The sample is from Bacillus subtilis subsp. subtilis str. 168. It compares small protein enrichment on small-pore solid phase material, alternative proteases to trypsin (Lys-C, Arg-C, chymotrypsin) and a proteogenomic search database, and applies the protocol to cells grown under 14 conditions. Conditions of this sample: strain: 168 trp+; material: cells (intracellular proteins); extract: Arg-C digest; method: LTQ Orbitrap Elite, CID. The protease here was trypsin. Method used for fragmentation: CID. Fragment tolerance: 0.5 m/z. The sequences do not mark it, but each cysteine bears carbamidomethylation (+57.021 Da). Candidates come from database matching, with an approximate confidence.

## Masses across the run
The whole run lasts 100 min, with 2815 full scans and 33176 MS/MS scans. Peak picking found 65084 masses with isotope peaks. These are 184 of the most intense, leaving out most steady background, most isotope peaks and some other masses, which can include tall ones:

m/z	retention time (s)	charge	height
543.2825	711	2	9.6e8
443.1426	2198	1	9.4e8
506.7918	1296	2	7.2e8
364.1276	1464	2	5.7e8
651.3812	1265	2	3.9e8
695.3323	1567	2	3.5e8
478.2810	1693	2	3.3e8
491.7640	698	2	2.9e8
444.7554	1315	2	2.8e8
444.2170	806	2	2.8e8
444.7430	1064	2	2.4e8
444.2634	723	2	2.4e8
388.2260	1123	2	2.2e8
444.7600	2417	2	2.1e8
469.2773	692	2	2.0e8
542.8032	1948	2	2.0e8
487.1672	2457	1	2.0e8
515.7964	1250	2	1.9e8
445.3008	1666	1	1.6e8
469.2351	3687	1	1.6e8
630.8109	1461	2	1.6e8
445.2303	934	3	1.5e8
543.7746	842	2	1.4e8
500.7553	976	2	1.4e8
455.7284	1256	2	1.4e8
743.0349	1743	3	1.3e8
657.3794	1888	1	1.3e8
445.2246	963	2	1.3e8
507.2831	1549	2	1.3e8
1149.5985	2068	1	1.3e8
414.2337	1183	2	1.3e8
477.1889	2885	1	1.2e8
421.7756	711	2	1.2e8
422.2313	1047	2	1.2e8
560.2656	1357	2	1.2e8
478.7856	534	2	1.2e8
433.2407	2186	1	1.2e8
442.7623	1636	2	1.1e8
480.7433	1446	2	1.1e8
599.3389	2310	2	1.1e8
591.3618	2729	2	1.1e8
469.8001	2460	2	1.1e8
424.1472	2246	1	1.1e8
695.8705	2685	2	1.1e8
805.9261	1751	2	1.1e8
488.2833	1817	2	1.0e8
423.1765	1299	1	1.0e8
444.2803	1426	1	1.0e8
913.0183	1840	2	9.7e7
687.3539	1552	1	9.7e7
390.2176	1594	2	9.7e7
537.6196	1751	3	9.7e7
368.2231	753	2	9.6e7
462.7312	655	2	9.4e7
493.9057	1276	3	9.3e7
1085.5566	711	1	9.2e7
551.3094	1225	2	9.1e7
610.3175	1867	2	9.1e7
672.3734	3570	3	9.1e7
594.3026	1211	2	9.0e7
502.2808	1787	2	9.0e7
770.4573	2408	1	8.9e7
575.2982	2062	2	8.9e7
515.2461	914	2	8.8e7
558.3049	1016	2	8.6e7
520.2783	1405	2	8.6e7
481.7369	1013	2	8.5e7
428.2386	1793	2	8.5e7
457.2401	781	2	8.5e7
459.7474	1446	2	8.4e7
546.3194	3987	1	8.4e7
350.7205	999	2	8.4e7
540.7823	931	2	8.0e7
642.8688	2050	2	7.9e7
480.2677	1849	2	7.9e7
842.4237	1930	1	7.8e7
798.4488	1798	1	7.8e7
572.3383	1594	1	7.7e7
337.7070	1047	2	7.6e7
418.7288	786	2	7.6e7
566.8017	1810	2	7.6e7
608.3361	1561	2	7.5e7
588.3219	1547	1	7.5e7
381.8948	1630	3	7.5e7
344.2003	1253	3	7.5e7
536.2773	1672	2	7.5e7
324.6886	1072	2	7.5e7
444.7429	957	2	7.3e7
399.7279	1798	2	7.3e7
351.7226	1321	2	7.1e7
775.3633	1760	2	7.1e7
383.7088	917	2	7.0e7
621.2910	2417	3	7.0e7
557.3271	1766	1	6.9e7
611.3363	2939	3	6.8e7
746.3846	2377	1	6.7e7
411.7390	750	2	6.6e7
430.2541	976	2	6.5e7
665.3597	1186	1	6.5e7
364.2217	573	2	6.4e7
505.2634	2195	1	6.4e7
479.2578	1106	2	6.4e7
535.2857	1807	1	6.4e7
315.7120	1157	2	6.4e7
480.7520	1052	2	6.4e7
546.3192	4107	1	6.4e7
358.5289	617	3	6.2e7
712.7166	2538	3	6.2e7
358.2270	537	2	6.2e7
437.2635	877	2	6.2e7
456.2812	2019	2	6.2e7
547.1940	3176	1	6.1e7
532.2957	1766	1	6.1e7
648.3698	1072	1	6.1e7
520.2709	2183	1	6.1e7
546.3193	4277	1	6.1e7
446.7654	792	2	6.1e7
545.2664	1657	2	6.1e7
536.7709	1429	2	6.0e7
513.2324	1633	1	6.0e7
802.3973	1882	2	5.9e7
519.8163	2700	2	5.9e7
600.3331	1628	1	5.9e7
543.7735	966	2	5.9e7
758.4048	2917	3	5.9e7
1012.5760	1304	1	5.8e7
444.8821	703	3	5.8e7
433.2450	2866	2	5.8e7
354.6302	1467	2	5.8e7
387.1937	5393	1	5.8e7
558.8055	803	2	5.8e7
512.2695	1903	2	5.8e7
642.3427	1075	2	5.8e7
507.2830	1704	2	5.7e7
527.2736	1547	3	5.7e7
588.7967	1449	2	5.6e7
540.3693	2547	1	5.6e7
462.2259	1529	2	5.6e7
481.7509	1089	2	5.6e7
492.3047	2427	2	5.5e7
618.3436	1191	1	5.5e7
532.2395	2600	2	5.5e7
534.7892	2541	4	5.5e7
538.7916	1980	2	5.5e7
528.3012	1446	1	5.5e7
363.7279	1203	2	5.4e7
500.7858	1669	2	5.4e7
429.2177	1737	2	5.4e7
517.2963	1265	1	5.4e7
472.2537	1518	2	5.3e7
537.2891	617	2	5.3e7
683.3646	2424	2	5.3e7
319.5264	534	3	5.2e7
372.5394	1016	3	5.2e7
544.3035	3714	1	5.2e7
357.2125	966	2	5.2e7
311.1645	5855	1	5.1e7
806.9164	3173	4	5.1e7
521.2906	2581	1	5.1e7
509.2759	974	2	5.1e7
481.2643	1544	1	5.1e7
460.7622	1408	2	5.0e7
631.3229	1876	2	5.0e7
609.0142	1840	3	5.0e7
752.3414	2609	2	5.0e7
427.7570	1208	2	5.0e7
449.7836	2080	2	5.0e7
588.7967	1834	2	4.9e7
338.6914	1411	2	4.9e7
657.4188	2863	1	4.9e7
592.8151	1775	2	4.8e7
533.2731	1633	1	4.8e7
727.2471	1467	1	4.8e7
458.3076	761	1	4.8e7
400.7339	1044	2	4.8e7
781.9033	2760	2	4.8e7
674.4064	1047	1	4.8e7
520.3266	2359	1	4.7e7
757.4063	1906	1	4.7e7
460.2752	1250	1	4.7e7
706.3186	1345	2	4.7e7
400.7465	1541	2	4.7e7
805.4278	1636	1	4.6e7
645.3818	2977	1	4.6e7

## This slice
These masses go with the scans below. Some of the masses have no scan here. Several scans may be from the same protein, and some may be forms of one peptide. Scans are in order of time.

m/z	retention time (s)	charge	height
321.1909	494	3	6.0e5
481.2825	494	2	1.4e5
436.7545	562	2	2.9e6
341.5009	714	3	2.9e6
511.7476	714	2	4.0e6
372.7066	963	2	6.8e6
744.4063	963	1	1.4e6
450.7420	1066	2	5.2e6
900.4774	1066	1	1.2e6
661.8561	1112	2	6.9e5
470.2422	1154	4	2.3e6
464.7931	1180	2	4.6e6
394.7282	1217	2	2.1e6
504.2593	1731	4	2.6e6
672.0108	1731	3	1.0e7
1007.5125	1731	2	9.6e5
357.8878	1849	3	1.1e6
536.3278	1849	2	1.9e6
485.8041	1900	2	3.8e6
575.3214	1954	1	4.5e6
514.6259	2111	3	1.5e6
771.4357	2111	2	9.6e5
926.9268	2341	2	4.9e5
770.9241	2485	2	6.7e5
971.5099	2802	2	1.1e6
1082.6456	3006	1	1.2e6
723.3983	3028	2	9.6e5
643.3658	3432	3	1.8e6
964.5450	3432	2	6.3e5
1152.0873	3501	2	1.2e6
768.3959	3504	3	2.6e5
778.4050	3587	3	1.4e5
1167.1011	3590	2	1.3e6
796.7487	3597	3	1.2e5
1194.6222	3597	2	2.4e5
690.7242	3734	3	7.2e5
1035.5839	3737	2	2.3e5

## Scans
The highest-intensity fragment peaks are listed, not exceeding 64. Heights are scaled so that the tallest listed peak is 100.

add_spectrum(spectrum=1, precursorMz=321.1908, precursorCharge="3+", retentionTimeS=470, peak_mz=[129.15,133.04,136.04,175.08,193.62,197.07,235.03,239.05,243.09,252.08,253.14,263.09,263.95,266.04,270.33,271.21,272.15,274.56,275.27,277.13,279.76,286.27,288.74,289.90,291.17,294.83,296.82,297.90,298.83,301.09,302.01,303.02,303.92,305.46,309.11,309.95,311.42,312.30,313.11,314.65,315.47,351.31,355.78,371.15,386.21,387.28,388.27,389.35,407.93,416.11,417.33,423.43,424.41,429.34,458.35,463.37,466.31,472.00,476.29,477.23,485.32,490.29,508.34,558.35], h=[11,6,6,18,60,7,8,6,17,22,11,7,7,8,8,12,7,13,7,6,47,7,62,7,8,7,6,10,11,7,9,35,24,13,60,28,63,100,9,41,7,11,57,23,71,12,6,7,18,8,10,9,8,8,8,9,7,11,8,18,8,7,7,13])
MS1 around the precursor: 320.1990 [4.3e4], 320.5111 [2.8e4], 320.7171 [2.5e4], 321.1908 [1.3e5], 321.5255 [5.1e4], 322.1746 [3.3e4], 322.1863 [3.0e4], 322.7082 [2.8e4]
Peptide call: NHPKVPAAK (prob. 0.99)
Peak labels: y4 at 386.21, b5^2+ at 288.74, y4^2+ at 193.62, y7^2+ at 355.78, b5-H2O^2+ at 279.76, b2 at 252.08, b3^2+ at 175.08, b4 at 477.23, y5^2+ at 243.09, y4 iso1 at 387.28, y5 at 485.32

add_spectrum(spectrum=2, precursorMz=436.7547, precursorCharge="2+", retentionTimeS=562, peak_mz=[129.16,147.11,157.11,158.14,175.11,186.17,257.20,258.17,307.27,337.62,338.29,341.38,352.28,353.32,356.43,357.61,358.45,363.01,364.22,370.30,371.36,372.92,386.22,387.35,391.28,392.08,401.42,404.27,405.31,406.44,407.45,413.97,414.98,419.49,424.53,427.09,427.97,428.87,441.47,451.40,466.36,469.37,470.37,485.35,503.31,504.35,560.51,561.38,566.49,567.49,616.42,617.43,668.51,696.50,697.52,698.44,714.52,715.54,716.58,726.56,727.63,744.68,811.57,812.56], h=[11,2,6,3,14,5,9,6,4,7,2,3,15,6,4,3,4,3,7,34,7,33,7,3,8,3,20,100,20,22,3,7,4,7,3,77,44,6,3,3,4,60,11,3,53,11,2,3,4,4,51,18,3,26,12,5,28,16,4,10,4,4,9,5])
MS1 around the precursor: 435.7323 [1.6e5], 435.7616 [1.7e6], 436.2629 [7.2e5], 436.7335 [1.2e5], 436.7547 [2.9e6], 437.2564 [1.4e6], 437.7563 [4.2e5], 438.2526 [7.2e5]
Peptide call: AGKLVPCK (prob. 0.95)
Peak labels: y3 at 404.27, b5 at 469.37, y4 at 503.31, y5 at 616.42, b4 at 370.30, y6^2+ at 372.92, y7^2+ at 401.42, y3 iso1 at 405.31, y5 iso1 at 617.43, b4-H2O at 352.28, b5 iso1 at 470.37, b2 at 129.16, y4 iso1 at 504.35, b3 at 257.20, b4 iso1 at 371.36, y3-H2O at 386.22, y2 at 307.27, b6 at 566.49, y4-H2O at 485.35, b5-H2O at 451.40, y1 at 147.11

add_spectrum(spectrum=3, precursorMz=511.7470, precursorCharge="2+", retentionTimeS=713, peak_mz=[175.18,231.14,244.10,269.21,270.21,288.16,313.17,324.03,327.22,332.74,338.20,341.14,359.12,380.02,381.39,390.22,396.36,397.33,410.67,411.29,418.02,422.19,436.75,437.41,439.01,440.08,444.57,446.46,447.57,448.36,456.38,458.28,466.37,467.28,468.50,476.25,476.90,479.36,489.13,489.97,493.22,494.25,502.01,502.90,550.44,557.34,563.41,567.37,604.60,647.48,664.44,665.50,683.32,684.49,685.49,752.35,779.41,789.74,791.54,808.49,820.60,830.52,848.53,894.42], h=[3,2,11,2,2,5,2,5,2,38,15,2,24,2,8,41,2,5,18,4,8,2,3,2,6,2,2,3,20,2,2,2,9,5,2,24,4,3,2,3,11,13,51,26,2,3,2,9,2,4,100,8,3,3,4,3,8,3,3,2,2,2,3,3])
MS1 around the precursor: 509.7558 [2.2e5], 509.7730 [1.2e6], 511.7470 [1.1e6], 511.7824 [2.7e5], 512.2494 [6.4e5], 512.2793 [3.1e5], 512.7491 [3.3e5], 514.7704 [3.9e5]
Peptide call: AGDDPTKYR (prob. 0.99)
Peak labels: y5 at 664.44, y6^2+ at 390.22, y5^2+ at 332.74, b4 at 359.12, y8^2+ at 476.25, y2 at 338.20, b3 at 244.10, y3 at 466.37, y4 at 567.37, y6 at 779.41, y5 iso1 at 665.50, b8 at 848.53, y7 at 894.42, b6 at 557.34, y1 at 175.18, b4-H2O at 341.14

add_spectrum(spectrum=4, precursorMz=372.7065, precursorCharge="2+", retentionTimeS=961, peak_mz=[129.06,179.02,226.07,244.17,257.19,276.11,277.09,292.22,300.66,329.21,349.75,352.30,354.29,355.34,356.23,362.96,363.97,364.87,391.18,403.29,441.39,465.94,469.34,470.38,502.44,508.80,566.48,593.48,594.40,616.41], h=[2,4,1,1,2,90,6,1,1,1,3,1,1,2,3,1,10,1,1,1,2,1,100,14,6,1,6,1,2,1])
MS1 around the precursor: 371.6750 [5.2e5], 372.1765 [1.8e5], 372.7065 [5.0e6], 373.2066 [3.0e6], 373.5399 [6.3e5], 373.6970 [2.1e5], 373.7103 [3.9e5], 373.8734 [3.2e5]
Against scan 2, the neutral mass is about 128.10 Da lighter. The peaks in common include that scan's b5 and b6. Moved by the same mass: that scan's y2 to 179.02 (y1 here), y3 to 276.11 (y2 here).
Peptide call: AGKLVPC (prob. 0.90)
Peak labels: b5 at 469.34, y2 at 276.11, b5 iso1 at 470.38, precursor-H2O^2+ at 363.97, b6 at 566.48, y1 at 179.02

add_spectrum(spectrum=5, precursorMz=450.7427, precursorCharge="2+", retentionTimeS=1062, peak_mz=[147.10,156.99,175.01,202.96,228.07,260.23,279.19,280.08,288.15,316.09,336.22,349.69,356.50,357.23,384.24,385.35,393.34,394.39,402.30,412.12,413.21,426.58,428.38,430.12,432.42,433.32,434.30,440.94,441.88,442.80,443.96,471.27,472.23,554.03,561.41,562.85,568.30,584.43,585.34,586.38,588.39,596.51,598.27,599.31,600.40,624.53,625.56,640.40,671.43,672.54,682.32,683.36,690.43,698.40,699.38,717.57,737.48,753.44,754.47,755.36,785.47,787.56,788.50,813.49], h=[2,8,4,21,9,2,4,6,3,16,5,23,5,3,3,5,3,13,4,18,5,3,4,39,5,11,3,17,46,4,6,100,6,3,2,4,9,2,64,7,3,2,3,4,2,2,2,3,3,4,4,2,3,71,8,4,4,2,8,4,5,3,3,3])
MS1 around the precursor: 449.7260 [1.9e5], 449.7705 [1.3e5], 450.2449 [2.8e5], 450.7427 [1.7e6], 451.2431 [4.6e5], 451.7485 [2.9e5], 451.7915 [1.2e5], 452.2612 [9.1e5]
Peptide call: SDLNPNIK (prob. 0.99)
Peak labels: y4 at 471.27, y6 at 698.40, y5 at 585.34, precursor-H2O^2+ at 441.88, b4 at 430.12, y6^2+ at 349.69, b2 at 202.96, b4-H2O at 412.12, b3 at 316.09, y5-NH3 at 568.30, b7 at 754.47, y6 iso1 at 699.38, y5 iso1 at 586.38, y4 iso1 at 472.23, a2 at 175.01, b7 iso1 at 755.36, y3-NH3 at 357.23, a3 at 288.15, y7 at 813.49, y1 at 147.10, y2 at 260.23

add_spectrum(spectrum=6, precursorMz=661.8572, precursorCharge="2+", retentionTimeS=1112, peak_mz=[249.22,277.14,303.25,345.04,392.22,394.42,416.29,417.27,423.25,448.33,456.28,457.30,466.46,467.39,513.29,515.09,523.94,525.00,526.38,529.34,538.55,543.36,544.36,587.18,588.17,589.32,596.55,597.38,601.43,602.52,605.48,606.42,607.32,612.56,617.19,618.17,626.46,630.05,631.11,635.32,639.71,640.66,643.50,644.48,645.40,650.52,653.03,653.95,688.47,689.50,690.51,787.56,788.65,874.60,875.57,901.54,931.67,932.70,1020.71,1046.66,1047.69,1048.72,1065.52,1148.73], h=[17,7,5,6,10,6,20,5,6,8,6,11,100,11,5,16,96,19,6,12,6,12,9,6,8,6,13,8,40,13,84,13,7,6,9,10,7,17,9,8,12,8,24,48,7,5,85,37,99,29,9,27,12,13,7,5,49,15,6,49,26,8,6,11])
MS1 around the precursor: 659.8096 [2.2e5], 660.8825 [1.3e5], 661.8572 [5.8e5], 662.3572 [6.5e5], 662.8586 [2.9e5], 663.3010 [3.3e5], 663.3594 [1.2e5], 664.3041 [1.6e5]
Peptide call: IYDGSVSGKLQR (prob. 0.99)
Peak labels: y9^2+ at 466.46, y6 at 688.47, y10^2+ at 523.94, precursor-H2O^2+ at 653.03, y11^2+ at 605.48, y9 at 931.67, y10 at 1046.66, y5 at 601.43, y6 iso1 at 689.50, y7 at 787.56, y10 iso1 at 1047.69, y3 at 416.29, a2 at 249.22, y9 iso1 at 932.70, y8 at 874.60, y5 iso1 at 602.52, y11-H2O^2+ at 596.55, y7 iso1 at 788.65, b11 at 1148.73, y9-H2O^2+ at 457.30, b3 at 392.22, b6 at 635.32, b2 at 277.14, y8 iso1 at 875.57, y4-H2O at 526.38, b10 at 1020.71, y7^2+ at 394.42, y3 iso1 at 417.27, y2 at 303.25

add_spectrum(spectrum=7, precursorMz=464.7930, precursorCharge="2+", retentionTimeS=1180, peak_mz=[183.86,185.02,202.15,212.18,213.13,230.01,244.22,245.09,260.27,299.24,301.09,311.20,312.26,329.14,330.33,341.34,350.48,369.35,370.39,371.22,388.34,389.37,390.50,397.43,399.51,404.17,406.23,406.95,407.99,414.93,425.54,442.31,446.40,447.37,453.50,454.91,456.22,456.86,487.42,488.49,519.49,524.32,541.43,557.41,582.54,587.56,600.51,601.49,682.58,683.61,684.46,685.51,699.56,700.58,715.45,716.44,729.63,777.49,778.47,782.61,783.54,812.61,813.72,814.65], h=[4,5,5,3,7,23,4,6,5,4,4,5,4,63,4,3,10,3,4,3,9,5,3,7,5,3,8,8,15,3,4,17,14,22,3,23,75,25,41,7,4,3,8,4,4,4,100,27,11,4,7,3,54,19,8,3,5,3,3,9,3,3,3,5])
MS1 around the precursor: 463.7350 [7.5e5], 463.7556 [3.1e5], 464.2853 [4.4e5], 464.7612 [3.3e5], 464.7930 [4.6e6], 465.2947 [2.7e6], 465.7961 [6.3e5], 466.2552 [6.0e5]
Peptide call: NDVIVKIK (prob. 0.99)
Peak labels: y5 at 600.51, precursor-H2O^2+ at 456.22, b3 at 329.14, y6 at 699.56, y4 at 487.42, y5 iso1 at 601.49, b2 at 230.01, y6 iso1 at 700.58, b4 at 442.31, y7^2+ at 407.99, y6-NH3 at 682.58, y6^2+ at 350.48, y3 at 388.34, b7 at 782.61, b5 at 541.43, y4 iso1 at 488.49, b2-NH3 at 213.13, a2 at 202.15, y2 at 260.27, y7 at 814.65, b3-H2O at 311.20, y6-NH3 iso1 at 683.61, y5-H2O at 582.54, y3-H2O at 370.39, b2-H2O at 212.18, b7 iso1 at 783.54, b5-NH3 at 524.32

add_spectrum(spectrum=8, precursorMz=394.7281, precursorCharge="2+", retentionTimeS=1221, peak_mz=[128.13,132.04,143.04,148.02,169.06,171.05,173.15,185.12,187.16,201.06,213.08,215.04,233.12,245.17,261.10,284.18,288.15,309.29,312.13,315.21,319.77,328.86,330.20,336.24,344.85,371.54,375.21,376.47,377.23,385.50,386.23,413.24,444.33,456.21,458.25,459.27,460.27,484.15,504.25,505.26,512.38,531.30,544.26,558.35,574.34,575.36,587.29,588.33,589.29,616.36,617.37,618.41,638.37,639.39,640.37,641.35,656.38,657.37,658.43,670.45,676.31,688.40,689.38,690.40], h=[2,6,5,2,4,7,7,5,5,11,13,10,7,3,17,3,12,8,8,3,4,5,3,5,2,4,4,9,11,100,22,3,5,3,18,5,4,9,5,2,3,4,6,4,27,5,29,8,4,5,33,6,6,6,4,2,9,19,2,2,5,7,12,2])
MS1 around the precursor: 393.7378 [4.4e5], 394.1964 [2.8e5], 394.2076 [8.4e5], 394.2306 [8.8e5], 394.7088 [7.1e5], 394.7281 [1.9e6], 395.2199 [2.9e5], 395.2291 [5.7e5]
Peptide call: VDNSKIL (prob. 0.95)
Peak labels: precursor-H2O^2+ at 385.50, y5 at 574.34, b6 at 657.37, y6 at 689.38, y5^2+ at 288.15, b2 at 215.04, b3-NH3 at 312.13, y1 at 132.04, b5 at 544.26, b6-H2O at 639.39, y5 iso1 at 575.36, a2 at 187.16, y2 at 245.17, b6 iso1 at 658.43, y6 iso1 at 690.40

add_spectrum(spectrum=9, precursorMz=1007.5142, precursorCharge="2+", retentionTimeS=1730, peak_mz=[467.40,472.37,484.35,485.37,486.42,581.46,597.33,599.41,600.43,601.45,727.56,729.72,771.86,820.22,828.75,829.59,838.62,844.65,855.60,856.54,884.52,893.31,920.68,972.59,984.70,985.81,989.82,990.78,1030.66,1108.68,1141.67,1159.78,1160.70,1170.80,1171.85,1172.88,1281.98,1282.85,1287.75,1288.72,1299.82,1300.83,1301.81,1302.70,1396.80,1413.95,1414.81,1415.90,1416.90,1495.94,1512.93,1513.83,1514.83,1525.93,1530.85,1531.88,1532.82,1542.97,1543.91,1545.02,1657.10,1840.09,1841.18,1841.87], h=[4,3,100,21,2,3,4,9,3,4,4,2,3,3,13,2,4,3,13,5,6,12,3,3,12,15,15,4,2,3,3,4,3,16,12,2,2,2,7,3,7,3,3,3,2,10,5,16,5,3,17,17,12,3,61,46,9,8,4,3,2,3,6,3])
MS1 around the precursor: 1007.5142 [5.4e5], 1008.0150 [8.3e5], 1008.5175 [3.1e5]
Peptide call: TKEIENEWEQKDPLVR (prob. 0.99)
Peak labels: y4 at 484.35, b12 at 1530.85, b12 iso1 at 1531.88, y4 iso1 at 485.37, b12-H2O at 1512.93, b11 at 1415.90, y9 at 1170.80, y7 at 855.60, y13^2+ at 828.75, y14^2+ at 893.31, y9 iso1 at 1171.85, y8 at 984.70, y11 at 1413.95, y5 at 599.41, y12 at 1542.97, b10 at 1287.75, y10 at 1299.82, b11 iso1 at 1416.90, y11 iso1 at 1414.81, y7 iso1 at 856.54, b9 at 1159.78, y12 iso1 at 1543.91, y4-NH3 at 467.40, b5 at 601.45, y7-NH3 at 838.62, y6 at 727.56, b15 at 1840.09, y12-NH3 at 1525.93, b9 iso1 at 1160.70, b7 at 844.65, y10 iso1 at 1300.83, y5 iso1 at 600.43, y5-H2O at 581.46, b4 at 472.37, b9-H2O at 1141.67, b10 iso1 at 1288.72, y11-NH3 at 1396.80, b8 at 1030.66

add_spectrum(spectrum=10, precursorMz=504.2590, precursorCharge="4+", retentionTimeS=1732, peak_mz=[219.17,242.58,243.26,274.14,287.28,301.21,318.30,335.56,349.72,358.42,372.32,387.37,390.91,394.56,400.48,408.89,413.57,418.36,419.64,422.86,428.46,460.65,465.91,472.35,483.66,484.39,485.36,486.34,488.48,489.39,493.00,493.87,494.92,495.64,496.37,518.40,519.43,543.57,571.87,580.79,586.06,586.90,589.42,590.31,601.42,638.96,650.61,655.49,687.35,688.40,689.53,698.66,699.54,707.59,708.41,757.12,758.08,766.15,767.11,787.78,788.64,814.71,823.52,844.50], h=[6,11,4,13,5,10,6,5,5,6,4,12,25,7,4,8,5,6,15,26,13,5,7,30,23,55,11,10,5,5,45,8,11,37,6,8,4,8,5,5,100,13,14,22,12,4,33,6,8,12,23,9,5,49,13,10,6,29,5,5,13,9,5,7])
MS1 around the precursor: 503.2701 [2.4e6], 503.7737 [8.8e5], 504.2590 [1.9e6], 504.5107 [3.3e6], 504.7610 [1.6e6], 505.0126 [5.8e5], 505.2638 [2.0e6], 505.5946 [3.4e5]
The same neutral mass as scan 9, at another charge and at about the same time. Recurring here: scan 9's b4, b5, b7 and y4.
Peptide call: TKEIENEWEQKDPLVR (prob. 0.99)
Peak labels: y9^2+ at 586.06, y4 at 484.39, y11^2+ at 707.59, y8^2+ at 493.00, y10^2+ at 650.61, b4 at 472.35, b12^2+ at 766.15, b7^2+ at 422.86, y2 at 274.14, y3 at 387.37, b5 at 601.42, y4 iso1 at 485.36, b5^2+ at 301.21, b12-H2O^2+ at 757.12, b13^2+ at 814.71, b13^3+ at 543.57, b7 at 844.50

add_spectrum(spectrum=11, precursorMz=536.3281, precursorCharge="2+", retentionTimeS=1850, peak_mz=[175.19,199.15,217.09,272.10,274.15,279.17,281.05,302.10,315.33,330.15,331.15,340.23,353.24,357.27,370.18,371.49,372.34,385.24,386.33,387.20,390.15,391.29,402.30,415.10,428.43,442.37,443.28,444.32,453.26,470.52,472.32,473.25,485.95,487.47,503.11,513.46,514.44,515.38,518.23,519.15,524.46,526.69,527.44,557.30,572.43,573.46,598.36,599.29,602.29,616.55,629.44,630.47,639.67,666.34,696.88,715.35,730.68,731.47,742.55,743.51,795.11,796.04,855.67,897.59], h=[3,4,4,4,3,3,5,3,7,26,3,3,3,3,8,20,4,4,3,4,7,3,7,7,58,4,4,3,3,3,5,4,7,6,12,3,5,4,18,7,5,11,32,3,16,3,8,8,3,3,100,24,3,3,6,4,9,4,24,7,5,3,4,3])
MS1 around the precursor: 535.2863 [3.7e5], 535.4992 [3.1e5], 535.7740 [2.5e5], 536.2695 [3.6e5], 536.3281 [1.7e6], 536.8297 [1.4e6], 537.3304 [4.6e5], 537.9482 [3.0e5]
Peptide call: TDLIGGIKVR (prob. 0.99)
Peak labels: y6 at 629.44, y8^2+ at 428.43, precursor-H2O^2+ at 527.44, b3 at 330.15, y7 at 742.55, y6 iso1 at 630.47, y5 at 572.43, y7 iso1 at 743.51, y3 at 402.30, a5 at 472.32, b2 at 217.09, y8 at 855.67, b4 at 443.28, y3-NH3 at 385.24, b2-H2O at 199.15, y4 at 515.38, a3 at 302.10, b9 at 897.59, y5 iso1 at 573.46, y2 at 274.15, y1 at 175.19, b6 at 557.30

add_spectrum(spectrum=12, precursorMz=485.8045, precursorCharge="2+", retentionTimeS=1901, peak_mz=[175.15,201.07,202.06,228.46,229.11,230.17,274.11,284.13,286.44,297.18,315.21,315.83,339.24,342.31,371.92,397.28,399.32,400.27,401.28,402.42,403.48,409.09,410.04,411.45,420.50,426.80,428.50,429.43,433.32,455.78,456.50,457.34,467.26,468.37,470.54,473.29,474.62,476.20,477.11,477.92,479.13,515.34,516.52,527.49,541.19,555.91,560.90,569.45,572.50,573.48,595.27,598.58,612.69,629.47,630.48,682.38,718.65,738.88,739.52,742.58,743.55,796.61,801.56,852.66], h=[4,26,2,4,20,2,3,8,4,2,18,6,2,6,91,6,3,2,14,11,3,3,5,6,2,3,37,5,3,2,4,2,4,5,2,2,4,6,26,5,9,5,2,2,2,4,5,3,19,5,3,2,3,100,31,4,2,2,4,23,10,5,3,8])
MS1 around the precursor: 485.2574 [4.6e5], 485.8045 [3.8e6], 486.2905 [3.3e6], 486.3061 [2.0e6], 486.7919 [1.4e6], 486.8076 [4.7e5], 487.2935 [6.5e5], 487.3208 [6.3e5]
Relative to scan 11, this peptide measures about 101.05 Da lighter. Recurring here: scan 11's y1, y3, y5, y6, y7 and y8^2+. Shifted by that mass: scan 11's b3 to 229.11 (b2 here), b4 to 342.31 (b3 here), b9 to 796.61 (b8 here).
Peptide call: DLIGGIKVR (prob. 0.99)
Peak labels: y6 at 629.47, y7^2+ at 371.92, y8^2+ at 428.50, y6 iso1 at 630.48, precursor-H2O^2+ at 477.11, a2 at 201.07, y7 at 742.58, b2 at 229.11, y5 at 572.50, y6^2+ at 315.21, y3 at 402.42, y7 iso1 at 743.55, b3 at 342.31, b8 at 796.61, y5 iso1 at 573.48, y1 at 175.15, b6 at 569.45, y3 iso1 at 403.48, b4 at 399.32

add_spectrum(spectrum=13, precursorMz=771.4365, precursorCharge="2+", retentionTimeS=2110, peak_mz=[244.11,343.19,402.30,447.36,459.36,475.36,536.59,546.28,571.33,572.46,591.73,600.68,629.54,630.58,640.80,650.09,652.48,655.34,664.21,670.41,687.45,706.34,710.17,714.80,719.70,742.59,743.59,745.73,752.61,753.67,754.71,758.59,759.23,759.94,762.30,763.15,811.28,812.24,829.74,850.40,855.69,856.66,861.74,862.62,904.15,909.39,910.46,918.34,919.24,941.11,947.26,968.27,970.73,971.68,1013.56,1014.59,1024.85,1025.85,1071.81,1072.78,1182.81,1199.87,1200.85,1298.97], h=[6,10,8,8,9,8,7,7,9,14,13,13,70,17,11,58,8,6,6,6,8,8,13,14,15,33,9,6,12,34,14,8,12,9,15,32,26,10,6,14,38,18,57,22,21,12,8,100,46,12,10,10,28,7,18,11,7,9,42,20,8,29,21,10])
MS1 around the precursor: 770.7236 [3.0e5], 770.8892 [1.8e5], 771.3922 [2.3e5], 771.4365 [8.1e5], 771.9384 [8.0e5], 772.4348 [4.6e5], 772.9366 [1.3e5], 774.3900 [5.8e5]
Against scan 11, this peptide measures about 470.22 Da heavier. Recurring here: that scan's y3, y6, y7 and y8. Shifted by that mass: that scan's b2 to 687.45 (b6 here).
Peptide call: NEVQTDLIGGIKVR (prob. 0.99)
Peak labels: y6 at 629.54, y12^2+ at 650.09, y10 at 1071.81, y8 at 855.69, y7 at 742.59, y11 at 1199.87, y9 at 970.73, y11 iso1 at 1200.85, y10 iso1 at 1072.78, y8 iso1 at 856.66, y6 iso1 at 630.58, y13^2+ at 714.80, y5 or b5 at 572.46, y11^2+ at 600.68, y12 at 1298.97, b3 at 343.19, y7 iso1 at 743.59, y11-NH3 at 1182.81, y3 at 402.30, b6 at 687.45, y10^2+ at 536.59, y9 iso1 at 971.68, b2 at 244.11, b6-NH3 at 670.41

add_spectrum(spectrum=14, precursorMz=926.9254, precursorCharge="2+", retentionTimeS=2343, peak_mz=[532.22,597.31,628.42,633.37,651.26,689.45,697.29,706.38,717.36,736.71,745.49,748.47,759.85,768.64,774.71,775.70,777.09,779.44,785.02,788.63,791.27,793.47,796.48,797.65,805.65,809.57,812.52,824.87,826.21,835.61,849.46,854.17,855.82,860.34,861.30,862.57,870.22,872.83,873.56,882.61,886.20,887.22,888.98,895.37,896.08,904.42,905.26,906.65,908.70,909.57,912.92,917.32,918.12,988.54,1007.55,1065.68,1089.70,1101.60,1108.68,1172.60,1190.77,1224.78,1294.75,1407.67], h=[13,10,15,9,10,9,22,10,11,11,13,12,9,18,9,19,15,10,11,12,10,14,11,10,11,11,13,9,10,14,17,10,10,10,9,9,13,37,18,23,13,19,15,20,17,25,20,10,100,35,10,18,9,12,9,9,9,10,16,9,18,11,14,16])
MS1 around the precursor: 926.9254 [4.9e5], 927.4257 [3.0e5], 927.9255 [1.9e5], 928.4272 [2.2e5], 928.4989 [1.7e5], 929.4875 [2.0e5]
Peptide call: no confident match

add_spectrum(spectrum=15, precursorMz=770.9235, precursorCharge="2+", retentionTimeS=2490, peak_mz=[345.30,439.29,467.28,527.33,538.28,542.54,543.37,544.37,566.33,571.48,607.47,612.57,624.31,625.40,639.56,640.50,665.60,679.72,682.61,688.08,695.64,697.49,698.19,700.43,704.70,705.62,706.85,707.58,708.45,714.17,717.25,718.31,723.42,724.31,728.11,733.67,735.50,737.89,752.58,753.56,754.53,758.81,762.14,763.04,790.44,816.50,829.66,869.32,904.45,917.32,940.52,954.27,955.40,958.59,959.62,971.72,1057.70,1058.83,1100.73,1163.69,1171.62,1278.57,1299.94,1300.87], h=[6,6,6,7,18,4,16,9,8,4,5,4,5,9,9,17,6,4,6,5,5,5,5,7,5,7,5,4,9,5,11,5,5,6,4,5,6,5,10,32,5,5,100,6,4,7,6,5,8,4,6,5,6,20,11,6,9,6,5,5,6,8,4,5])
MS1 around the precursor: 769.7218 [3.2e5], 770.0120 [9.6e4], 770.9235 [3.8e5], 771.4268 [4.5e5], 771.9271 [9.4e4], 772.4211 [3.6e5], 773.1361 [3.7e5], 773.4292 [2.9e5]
Peptide call: QLNQVEEELIVVK (prob. 0.90)
Peak labels: precursor-H2O^2+ at 762.14, y8 at 958.59, y8 iso1 at 959.62, y9 at 1057.70, b11-NH3 at 1278.57, b5-NH3 at 566.33, y6 at 700.43, y3 at 345.30, y9 iso1 at 1058.83, y6-H2O at 682.61, y7 at 829.66, b4-NH3 at 467.28, y8-H2O at 940.52, y5 at 571.48

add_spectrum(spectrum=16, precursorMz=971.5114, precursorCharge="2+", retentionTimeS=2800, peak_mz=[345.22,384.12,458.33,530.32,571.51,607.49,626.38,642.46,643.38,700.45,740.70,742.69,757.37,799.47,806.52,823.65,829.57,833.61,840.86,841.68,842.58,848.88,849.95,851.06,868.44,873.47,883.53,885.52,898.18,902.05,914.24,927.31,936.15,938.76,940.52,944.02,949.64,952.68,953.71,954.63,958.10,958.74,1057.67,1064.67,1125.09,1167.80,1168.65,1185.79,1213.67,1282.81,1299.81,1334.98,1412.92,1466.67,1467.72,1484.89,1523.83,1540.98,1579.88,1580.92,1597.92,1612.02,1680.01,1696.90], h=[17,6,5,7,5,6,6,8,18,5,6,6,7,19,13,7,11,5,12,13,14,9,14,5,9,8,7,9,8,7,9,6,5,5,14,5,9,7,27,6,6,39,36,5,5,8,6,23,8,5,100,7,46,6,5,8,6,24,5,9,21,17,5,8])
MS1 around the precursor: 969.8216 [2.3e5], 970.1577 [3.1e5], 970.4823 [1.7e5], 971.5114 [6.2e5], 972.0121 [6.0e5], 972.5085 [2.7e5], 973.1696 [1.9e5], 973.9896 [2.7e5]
Compared with scan 15, the neutral mass is about 401.18 Da heavier. Recurring here: that scan's y3, y5, y6, y7, y8 and y9.
Peptide call: NESAQLNQVEEELIVVK (prob. 0.99)
Peak labels: y11 at 1299.81, y12 at 1412.92, y8 at 958.74, y9 at 1057.67, y13 at 1540.98, y10 at 1185.79, b14 at 1597.92, b6 at 643.38, y14 at 1612.02, y3 at 345.22, y15^2+ at 849.95, y14^2+ at 806.52, y7 at 829.57, b8-NH3 at 868.44, b14-NH3 at 1580.92, b8 at 885.52, b13 at 1484.89, b15 at 1696.90, y10-H2O at 1167.80, b7 at 757.37, b5 at 530.32, b13-H2O at 1466.67, b6-NH3 at 626.38, b4-H2O at 384.12, y10-H2O iso1 at 1168.65, y6 at 700.45, y11-NH3 at 1282.81, y4 at 458.33, b15-NH3 at 1680.01, y5 at 571.51, b14-H2O at 1579.88

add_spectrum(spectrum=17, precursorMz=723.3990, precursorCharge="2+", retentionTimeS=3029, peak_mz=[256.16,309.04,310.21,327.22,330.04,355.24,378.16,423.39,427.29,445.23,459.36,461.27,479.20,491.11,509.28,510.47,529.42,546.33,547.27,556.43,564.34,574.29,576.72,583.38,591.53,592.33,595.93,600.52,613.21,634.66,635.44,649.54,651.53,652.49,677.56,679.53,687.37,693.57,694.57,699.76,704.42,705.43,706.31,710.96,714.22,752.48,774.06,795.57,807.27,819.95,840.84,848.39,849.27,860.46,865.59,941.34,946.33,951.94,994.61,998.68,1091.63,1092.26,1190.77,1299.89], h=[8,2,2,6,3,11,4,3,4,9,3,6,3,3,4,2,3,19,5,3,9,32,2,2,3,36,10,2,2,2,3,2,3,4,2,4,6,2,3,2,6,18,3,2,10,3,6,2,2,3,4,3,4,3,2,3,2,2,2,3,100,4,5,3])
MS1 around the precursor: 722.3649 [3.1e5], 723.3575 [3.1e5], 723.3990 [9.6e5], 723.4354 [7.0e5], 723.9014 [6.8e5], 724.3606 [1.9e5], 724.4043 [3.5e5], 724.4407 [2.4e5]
Peptide call: AAIVPELTDEFIK (prob. 0.99)
Peak labels: y9 at 1091.63, y9^2+ at 546.33, b4 at 355.24, y10^2+ at 595.93, precursor-H2O^2+ at 714.22, b6-NH3 at 564.34, b3 at 256.16, a4 at 327.22, y10 at 1190.77, y7-NH3 at 848.39, b12 at 1299.89, y6 at 752.48, y5 at 651.53, b7 at 694.57, b8 at 795.57, y7 at 865.59, y8 at 994.61

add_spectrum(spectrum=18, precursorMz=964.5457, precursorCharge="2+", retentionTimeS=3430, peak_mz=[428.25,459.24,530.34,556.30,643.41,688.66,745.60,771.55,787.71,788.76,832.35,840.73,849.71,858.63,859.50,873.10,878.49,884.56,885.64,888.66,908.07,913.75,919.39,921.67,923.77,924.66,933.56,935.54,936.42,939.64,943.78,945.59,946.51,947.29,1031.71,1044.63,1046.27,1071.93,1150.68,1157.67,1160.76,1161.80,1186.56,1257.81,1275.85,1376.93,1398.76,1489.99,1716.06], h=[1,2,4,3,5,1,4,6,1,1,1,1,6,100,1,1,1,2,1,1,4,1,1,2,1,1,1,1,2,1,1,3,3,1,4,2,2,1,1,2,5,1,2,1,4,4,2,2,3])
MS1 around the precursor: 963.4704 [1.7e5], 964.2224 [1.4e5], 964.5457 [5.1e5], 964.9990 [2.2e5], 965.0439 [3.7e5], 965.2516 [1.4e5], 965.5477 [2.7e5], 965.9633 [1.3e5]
Peptide call: IVPELTDEFIKLANVAR (prob. 0.99)
Peak labels: y15^2+ at 858.63, y15-H2O^2+ at 849.71, y7 at 771.55, y10 at 1160.76, y6 at 643.41, y12 at 1376.93, y16^2+ at 908.07, y11 at 1275.85, y9 at 1031.71, y13^2+ at 745.60, y5 at 530.34, y15 at 1716.06, b10 at 1157.67, b12 at 1398.76, y8 at 884.56, y10 iso1 at 1161.80, y8 iso1 at 885.64

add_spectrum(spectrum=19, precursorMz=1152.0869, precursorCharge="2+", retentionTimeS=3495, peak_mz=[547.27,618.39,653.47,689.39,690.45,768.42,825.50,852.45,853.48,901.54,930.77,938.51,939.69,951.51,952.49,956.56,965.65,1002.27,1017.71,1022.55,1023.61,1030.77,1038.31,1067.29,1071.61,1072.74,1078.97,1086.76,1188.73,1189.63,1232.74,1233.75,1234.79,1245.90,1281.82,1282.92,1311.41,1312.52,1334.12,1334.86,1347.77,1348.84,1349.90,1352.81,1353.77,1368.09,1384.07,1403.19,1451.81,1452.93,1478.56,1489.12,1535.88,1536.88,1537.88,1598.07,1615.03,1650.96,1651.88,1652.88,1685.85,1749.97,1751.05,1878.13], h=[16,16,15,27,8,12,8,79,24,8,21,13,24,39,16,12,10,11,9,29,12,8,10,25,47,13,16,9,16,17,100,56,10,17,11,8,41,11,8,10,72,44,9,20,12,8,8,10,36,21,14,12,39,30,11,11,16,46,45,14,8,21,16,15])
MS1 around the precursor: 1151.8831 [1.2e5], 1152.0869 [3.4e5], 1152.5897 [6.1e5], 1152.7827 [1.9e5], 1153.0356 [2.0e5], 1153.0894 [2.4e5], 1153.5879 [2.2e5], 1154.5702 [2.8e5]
Peptide call: GIVGVQVDGMDPLAVYAATAEAR (prob. 0.99)
Peak labels: y12 at 1232.74, y8 at 852.45, y13 at 1347.77, y12 iso1 at 1233.75, b11 at 1071.61, y16 at 1650.96, y16 iso1 at 1651.88, y13 iso1 at 1348.84, y9 at 951.51, y15 at 1535.88, b15 at 1451.81, y15 iso1 at 1536.88, y10 at 1022.55, y7 at 689.39, y21^2+ at 1067.29, y18^2+ at 939.69, y8 iso1 at 853.48, y17 at 1749.97, b15 iso1 at 1452.93, b14 at 1352.81, y17 iso1 at 1751.05, y9 iso1 at 952.49, y5 at 547.27, y6 at 618.39, b16 at 1615.03, b7 at 653.47, b11 iso1 at 1072.74, b10-H2O at 938.51, b8 or y15^2+ at 768.42, y10 iso1 at 1023.61, b10 at 956.56, b14 iso1 at 1353.77, b13 at 1281.82, y20^2+ at 1017.71, b13 iso1 at 1282.92, b9 at 825.50, y7 iso1 at 690.45, b17 at 1685.85

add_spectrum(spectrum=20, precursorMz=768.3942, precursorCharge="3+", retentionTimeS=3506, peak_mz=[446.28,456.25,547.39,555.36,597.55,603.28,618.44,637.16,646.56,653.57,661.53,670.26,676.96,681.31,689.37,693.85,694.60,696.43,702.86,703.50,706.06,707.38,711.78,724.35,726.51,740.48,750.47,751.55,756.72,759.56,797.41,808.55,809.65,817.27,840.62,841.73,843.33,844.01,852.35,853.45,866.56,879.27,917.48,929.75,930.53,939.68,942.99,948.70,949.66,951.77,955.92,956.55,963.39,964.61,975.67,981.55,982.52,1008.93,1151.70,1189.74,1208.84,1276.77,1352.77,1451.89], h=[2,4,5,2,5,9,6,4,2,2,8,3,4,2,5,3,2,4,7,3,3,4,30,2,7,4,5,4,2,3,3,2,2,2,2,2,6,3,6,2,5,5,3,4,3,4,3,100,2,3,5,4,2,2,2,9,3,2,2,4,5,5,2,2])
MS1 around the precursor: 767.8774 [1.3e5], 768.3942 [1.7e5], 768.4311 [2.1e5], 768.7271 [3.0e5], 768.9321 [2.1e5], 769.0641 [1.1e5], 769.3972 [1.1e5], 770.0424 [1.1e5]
The same neutral mass as scan 19, in a different charge state and at about the same time. Shared peaks include scan 19's b7, b10, b14, b15, y5, y6 and y7.
Peptide call: GIVGVQVDGMDPLAVYAATAEAR (prob. 0.90)
Peak labels: b15^2+ at 726.51, y6 at 618.44, y7 at 689.37, y5 at 547.39, b8-H2O at 750.47, b14^2+ at 676.96, b10 at 956.55, b7 at 653.57, y4 at 446.28, b14 at 1352.77, b15 at 1451.89

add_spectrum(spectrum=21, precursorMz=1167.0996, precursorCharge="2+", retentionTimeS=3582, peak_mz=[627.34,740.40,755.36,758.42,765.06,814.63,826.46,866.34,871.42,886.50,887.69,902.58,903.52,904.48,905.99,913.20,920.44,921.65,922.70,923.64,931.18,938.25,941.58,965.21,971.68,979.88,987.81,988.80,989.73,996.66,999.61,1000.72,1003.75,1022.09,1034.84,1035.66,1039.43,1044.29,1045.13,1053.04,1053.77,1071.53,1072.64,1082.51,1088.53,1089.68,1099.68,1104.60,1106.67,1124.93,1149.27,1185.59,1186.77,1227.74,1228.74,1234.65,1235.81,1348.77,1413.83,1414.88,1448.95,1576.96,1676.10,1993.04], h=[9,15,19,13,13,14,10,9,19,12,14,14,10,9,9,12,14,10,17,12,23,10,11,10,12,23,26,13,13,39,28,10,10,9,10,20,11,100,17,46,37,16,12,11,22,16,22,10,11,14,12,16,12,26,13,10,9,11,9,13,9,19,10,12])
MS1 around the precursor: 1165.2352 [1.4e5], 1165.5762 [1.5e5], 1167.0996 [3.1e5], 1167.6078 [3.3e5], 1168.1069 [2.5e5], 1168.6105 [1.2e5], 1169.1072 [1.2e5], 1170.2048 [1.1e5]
Peptide call: QTEDAIVYSVKPLTDAEMLPL (prob. 0.98)
Peak labels: y19^2+ or b19^2+ at 1053.04, b18^2+ at 996.66, y11 at 1227.74, y10 at 1099.68, b10-H2O at 1088.53, y8-H2O at 871.42, y14 at 1576.96, b10-H2O iso1 at 1089.68, b7-NH3 at 740.40, b8-H2O at 902.58, b8 at 920.44, y11 iso1 at 1228.74, b10 at 1106.67, b11 at 1234.65, y15 at 1676.10, b11 iso1 at 1235.81, y13 at 1413.83

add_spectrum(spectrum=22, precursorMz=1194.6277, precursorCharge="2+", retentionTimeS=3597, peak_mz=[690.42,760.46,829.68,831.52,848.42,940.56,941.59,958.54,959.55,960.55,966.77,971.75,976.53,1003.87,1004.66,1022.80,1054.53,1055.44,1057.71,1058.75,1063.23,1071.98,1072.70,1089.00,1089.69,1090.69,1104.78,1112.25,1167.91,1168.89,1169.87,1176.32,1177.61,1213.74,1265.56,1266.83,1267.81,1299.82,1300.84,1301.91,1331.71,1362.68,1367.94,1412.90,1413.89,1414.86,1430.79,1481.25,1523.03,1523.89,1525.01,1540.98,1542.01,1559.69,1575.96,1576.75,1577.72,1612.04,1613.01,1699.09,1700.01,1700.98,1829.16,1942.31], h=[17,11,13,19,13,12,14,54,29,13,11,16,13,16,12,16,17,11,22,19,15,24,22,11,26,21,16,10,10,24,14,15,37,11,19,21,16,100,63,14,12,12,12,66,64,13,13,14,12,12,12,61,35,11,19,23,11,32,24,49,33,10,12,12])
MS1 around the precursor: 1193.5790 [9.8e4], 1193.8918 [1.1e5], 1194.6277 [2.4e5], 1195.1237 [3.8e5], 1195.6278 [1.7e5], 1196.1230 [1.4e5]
Relative to scan 16, this peptide measures about 446.23 Da heavier. Shared peaks include that scan's y7, y9, y11, y12, y13 and y14. Moved by the same mass: that scan's b5 to 976.53 (b9 here), b6 to 1089.69 (b10 here), b8 to 1331.71 (b12 here).
Peptide call: FDIANESAQLNQVEEELIVVK (prob. 0.99)
Peak labels: y11 at 1299.82, y12 at 1412.90, y12 iso1 at 1413.89, y11 iso1 at 1300.84, y13 at 1540.98, b9-H2O or y8 at 958.54, y15 at 1699.09, y13 iso1 at 1542.01, y15 iso1 at 1700.01, y14 at 1612.04, b10 at 1089.69, y14 iso1 at 1613.01, y9 at 1057.71, b10 iso1 at 1090.69, b8-NH3 at 831.52, y9 iso1 at 1058.75, b6 at 690.42, y17^2+ at 971.75, y8-NH3 at 941.59, b8 at 848.42, b13 at 1430.79, y7 at 829.68, b9 at 976.53, b12 at 1331.71, b7-NH3 at 760.46, b14 at 1559.69

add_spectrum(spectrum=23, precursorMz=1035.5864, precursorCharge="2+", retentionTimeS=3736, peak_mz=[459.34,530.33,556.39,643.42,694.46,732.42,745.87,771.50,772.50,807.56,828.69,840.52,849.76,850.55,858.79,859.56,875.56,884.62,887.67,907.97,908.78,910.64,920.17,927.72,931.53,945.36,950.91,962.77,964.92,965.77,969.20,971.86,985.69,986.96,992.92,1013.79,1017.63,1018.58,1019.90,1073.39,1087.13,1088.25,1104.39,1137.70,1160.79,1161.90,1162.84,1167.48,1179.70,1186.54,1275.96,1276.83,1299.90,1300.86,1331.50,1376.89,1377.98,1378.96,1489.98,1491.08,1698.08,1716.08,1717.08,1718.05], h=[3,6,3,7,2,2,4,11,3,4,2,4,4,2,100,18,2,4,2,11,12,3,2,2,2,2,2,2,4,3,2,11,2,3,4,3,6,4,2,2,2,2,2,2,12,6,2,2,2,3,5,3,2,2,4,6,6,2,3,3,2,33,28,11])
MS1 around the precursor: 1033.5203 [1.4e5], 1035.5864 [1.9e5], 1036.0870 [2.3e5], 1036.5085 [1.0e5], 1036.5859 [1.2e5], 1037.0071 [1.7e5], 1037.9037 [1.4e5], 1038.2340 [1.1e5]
Relative to scan 18, the neutral mass is about 142.08 Da heavier. The peaks in common include that scan's y7, y8, y10, y11, y12, y15, y15^2+ and y16^2+. Moved by the same mass: that scan's b10 to 1299.90 (b12 here).
Peptide call: AAIVPELTDEFIKLANVAR (prob. 0.99)
Peak labels: y15^2+ at 858.79, y15 at 1716.08, y15 iso1 at 1717.08, y10 at 1160.79, y7 at 771.50, y16^2+ at 907.97, y6 at 643.42, y12 iso1 at 1377.98, y12 at 1376.89, y5 at 530.33, y10 iso1 at 1161.90, y11 at 1275.96, y8 at 884.62, y9-H2O at 1013.79, y13 at 1489.98, b9 at 910.64, b11 at 1186.54, y11 iso1 at 1276.83, y13 iso1 at 1491.08, y4 at 459.34, y7 iso1 at 772.50, b12 at 1299.90, b12 iso1 at 1300.86, b7 at 694.46

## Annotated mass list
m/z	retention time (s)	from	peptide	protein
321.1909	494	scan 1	NHPKVPAAK	atpH
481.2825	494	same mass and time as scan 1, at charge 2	NHPKVPAAK	atpH
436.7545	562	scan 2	AGKLVPCK	DUF4352 domain-containing protein (A0AAP1H6A8)
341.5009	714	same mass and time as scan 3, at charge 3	AGDDPTKYR	pdhA
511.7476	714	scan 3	AGDDPTKYR	pdhA
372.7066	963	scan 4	AGKLVPC	DUF4352 domain-containing protein (A0AAP1H6A8)
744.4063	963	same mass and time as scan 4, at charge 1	AGKLVPC	DUF4352 domain-containing protein (A0AAP1H6A8)
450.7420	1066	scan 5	SDLNPNIK	DUF4352 domain-containing protein (A0AAP1H6A8)
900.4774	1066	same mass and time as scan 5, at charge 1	SDLNPNIK	DUF4352 domain-containing protein (A0AAP1H6A8)
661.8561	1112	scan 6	IYDGSVSGKLQR	atpH
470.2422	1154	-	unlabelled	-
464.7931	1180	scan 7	NDVIVKIK	DUF4352 domain-containing protein (A0AAP1H6A8)
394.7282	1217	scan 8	VDNSKIL	DUF4352 domain-containing protein (A0AAP1H6A8)
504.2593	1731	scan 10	TKEIENEWEQKDPLVR	pdhA
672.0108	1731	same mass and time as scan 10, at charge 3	TKEIENEWEQKDPLVR	pdhA
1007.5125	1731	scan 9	TKEIENEWEQKDPLVR	pdhA
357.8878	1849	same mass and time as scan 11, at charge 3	TDLIGGIKVR	atpH
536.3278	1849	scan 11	TDLIGGIKVR	atpH
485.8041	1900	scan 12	DLIGGIKVR	atpH
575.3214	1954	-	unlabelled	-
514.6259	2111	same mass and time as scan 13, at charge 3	NEVQTDLIGGIKVR	atpH
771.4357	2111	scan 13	NEVQTDLIGGIKVR	atpH
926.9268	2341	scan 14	unlabelled	-
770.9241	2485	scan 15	QLNQVEEELIVVK	atpH
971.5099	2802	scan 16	NESAQLNQVEEELIVVK	atpH
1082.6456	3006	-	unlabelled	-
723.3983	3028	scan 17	AAIVPELTDEFIK	atpH
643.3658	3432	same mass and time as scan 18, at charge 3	IVPELTDEFIKLANVAR	atpH
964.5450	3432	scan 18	IVPELTDEFIKLANVAR	atpH
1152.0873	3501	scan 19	GIVGVQVDGMDPLAVYAATAEAR	pdhA
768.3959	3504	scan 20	GIVGVQVDGMDPLAVYAATAEAR	pdhA
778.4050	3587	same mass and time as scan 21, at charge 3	QTEDAIVYSVKPLTDAEMLPL	atpH
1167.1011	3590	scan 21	QTEDAIVYSVKPLTDAEMLPL	atpH
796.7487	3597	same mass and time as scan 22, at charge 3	FDIANESAQLNQVEEELIVVK	atpH
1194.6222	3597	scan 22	FDIANESAQLNQVEEELIVVK	atpH
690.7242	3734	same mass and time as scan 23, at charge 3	AAIVPELTDEFIKLANVAR	atpH
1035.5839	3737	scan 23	AAIVPELTDEFIKLANVAR	atpH

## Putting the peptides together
- Scans 1, 6, 11, 12, 13, 15, 16, 17, 18, 21, 22 and 23: 12 peptides of ATP synthase subunit delta (atpH, P37811). These scans cover residues 15-35, 49-57, 86-125, 142-155 and 160-171 of its 181 residues.
- Scans 2, 4, 5, 7 and 8: 5 peptides of DUF4352 domain-containing protein (B4122_4389, A0AAP1H6A8). These scans cover residues 2-9, 167-181 and 206-213 of its 213 residues.
- Scans 3, 9, 10, 19 and 20: 3 peptides of Pyruvate dehydrogenase E1 component subunit alpha (pdhA, P21881). These scans cover residues 230-252 and 277-301 of its 371 residues.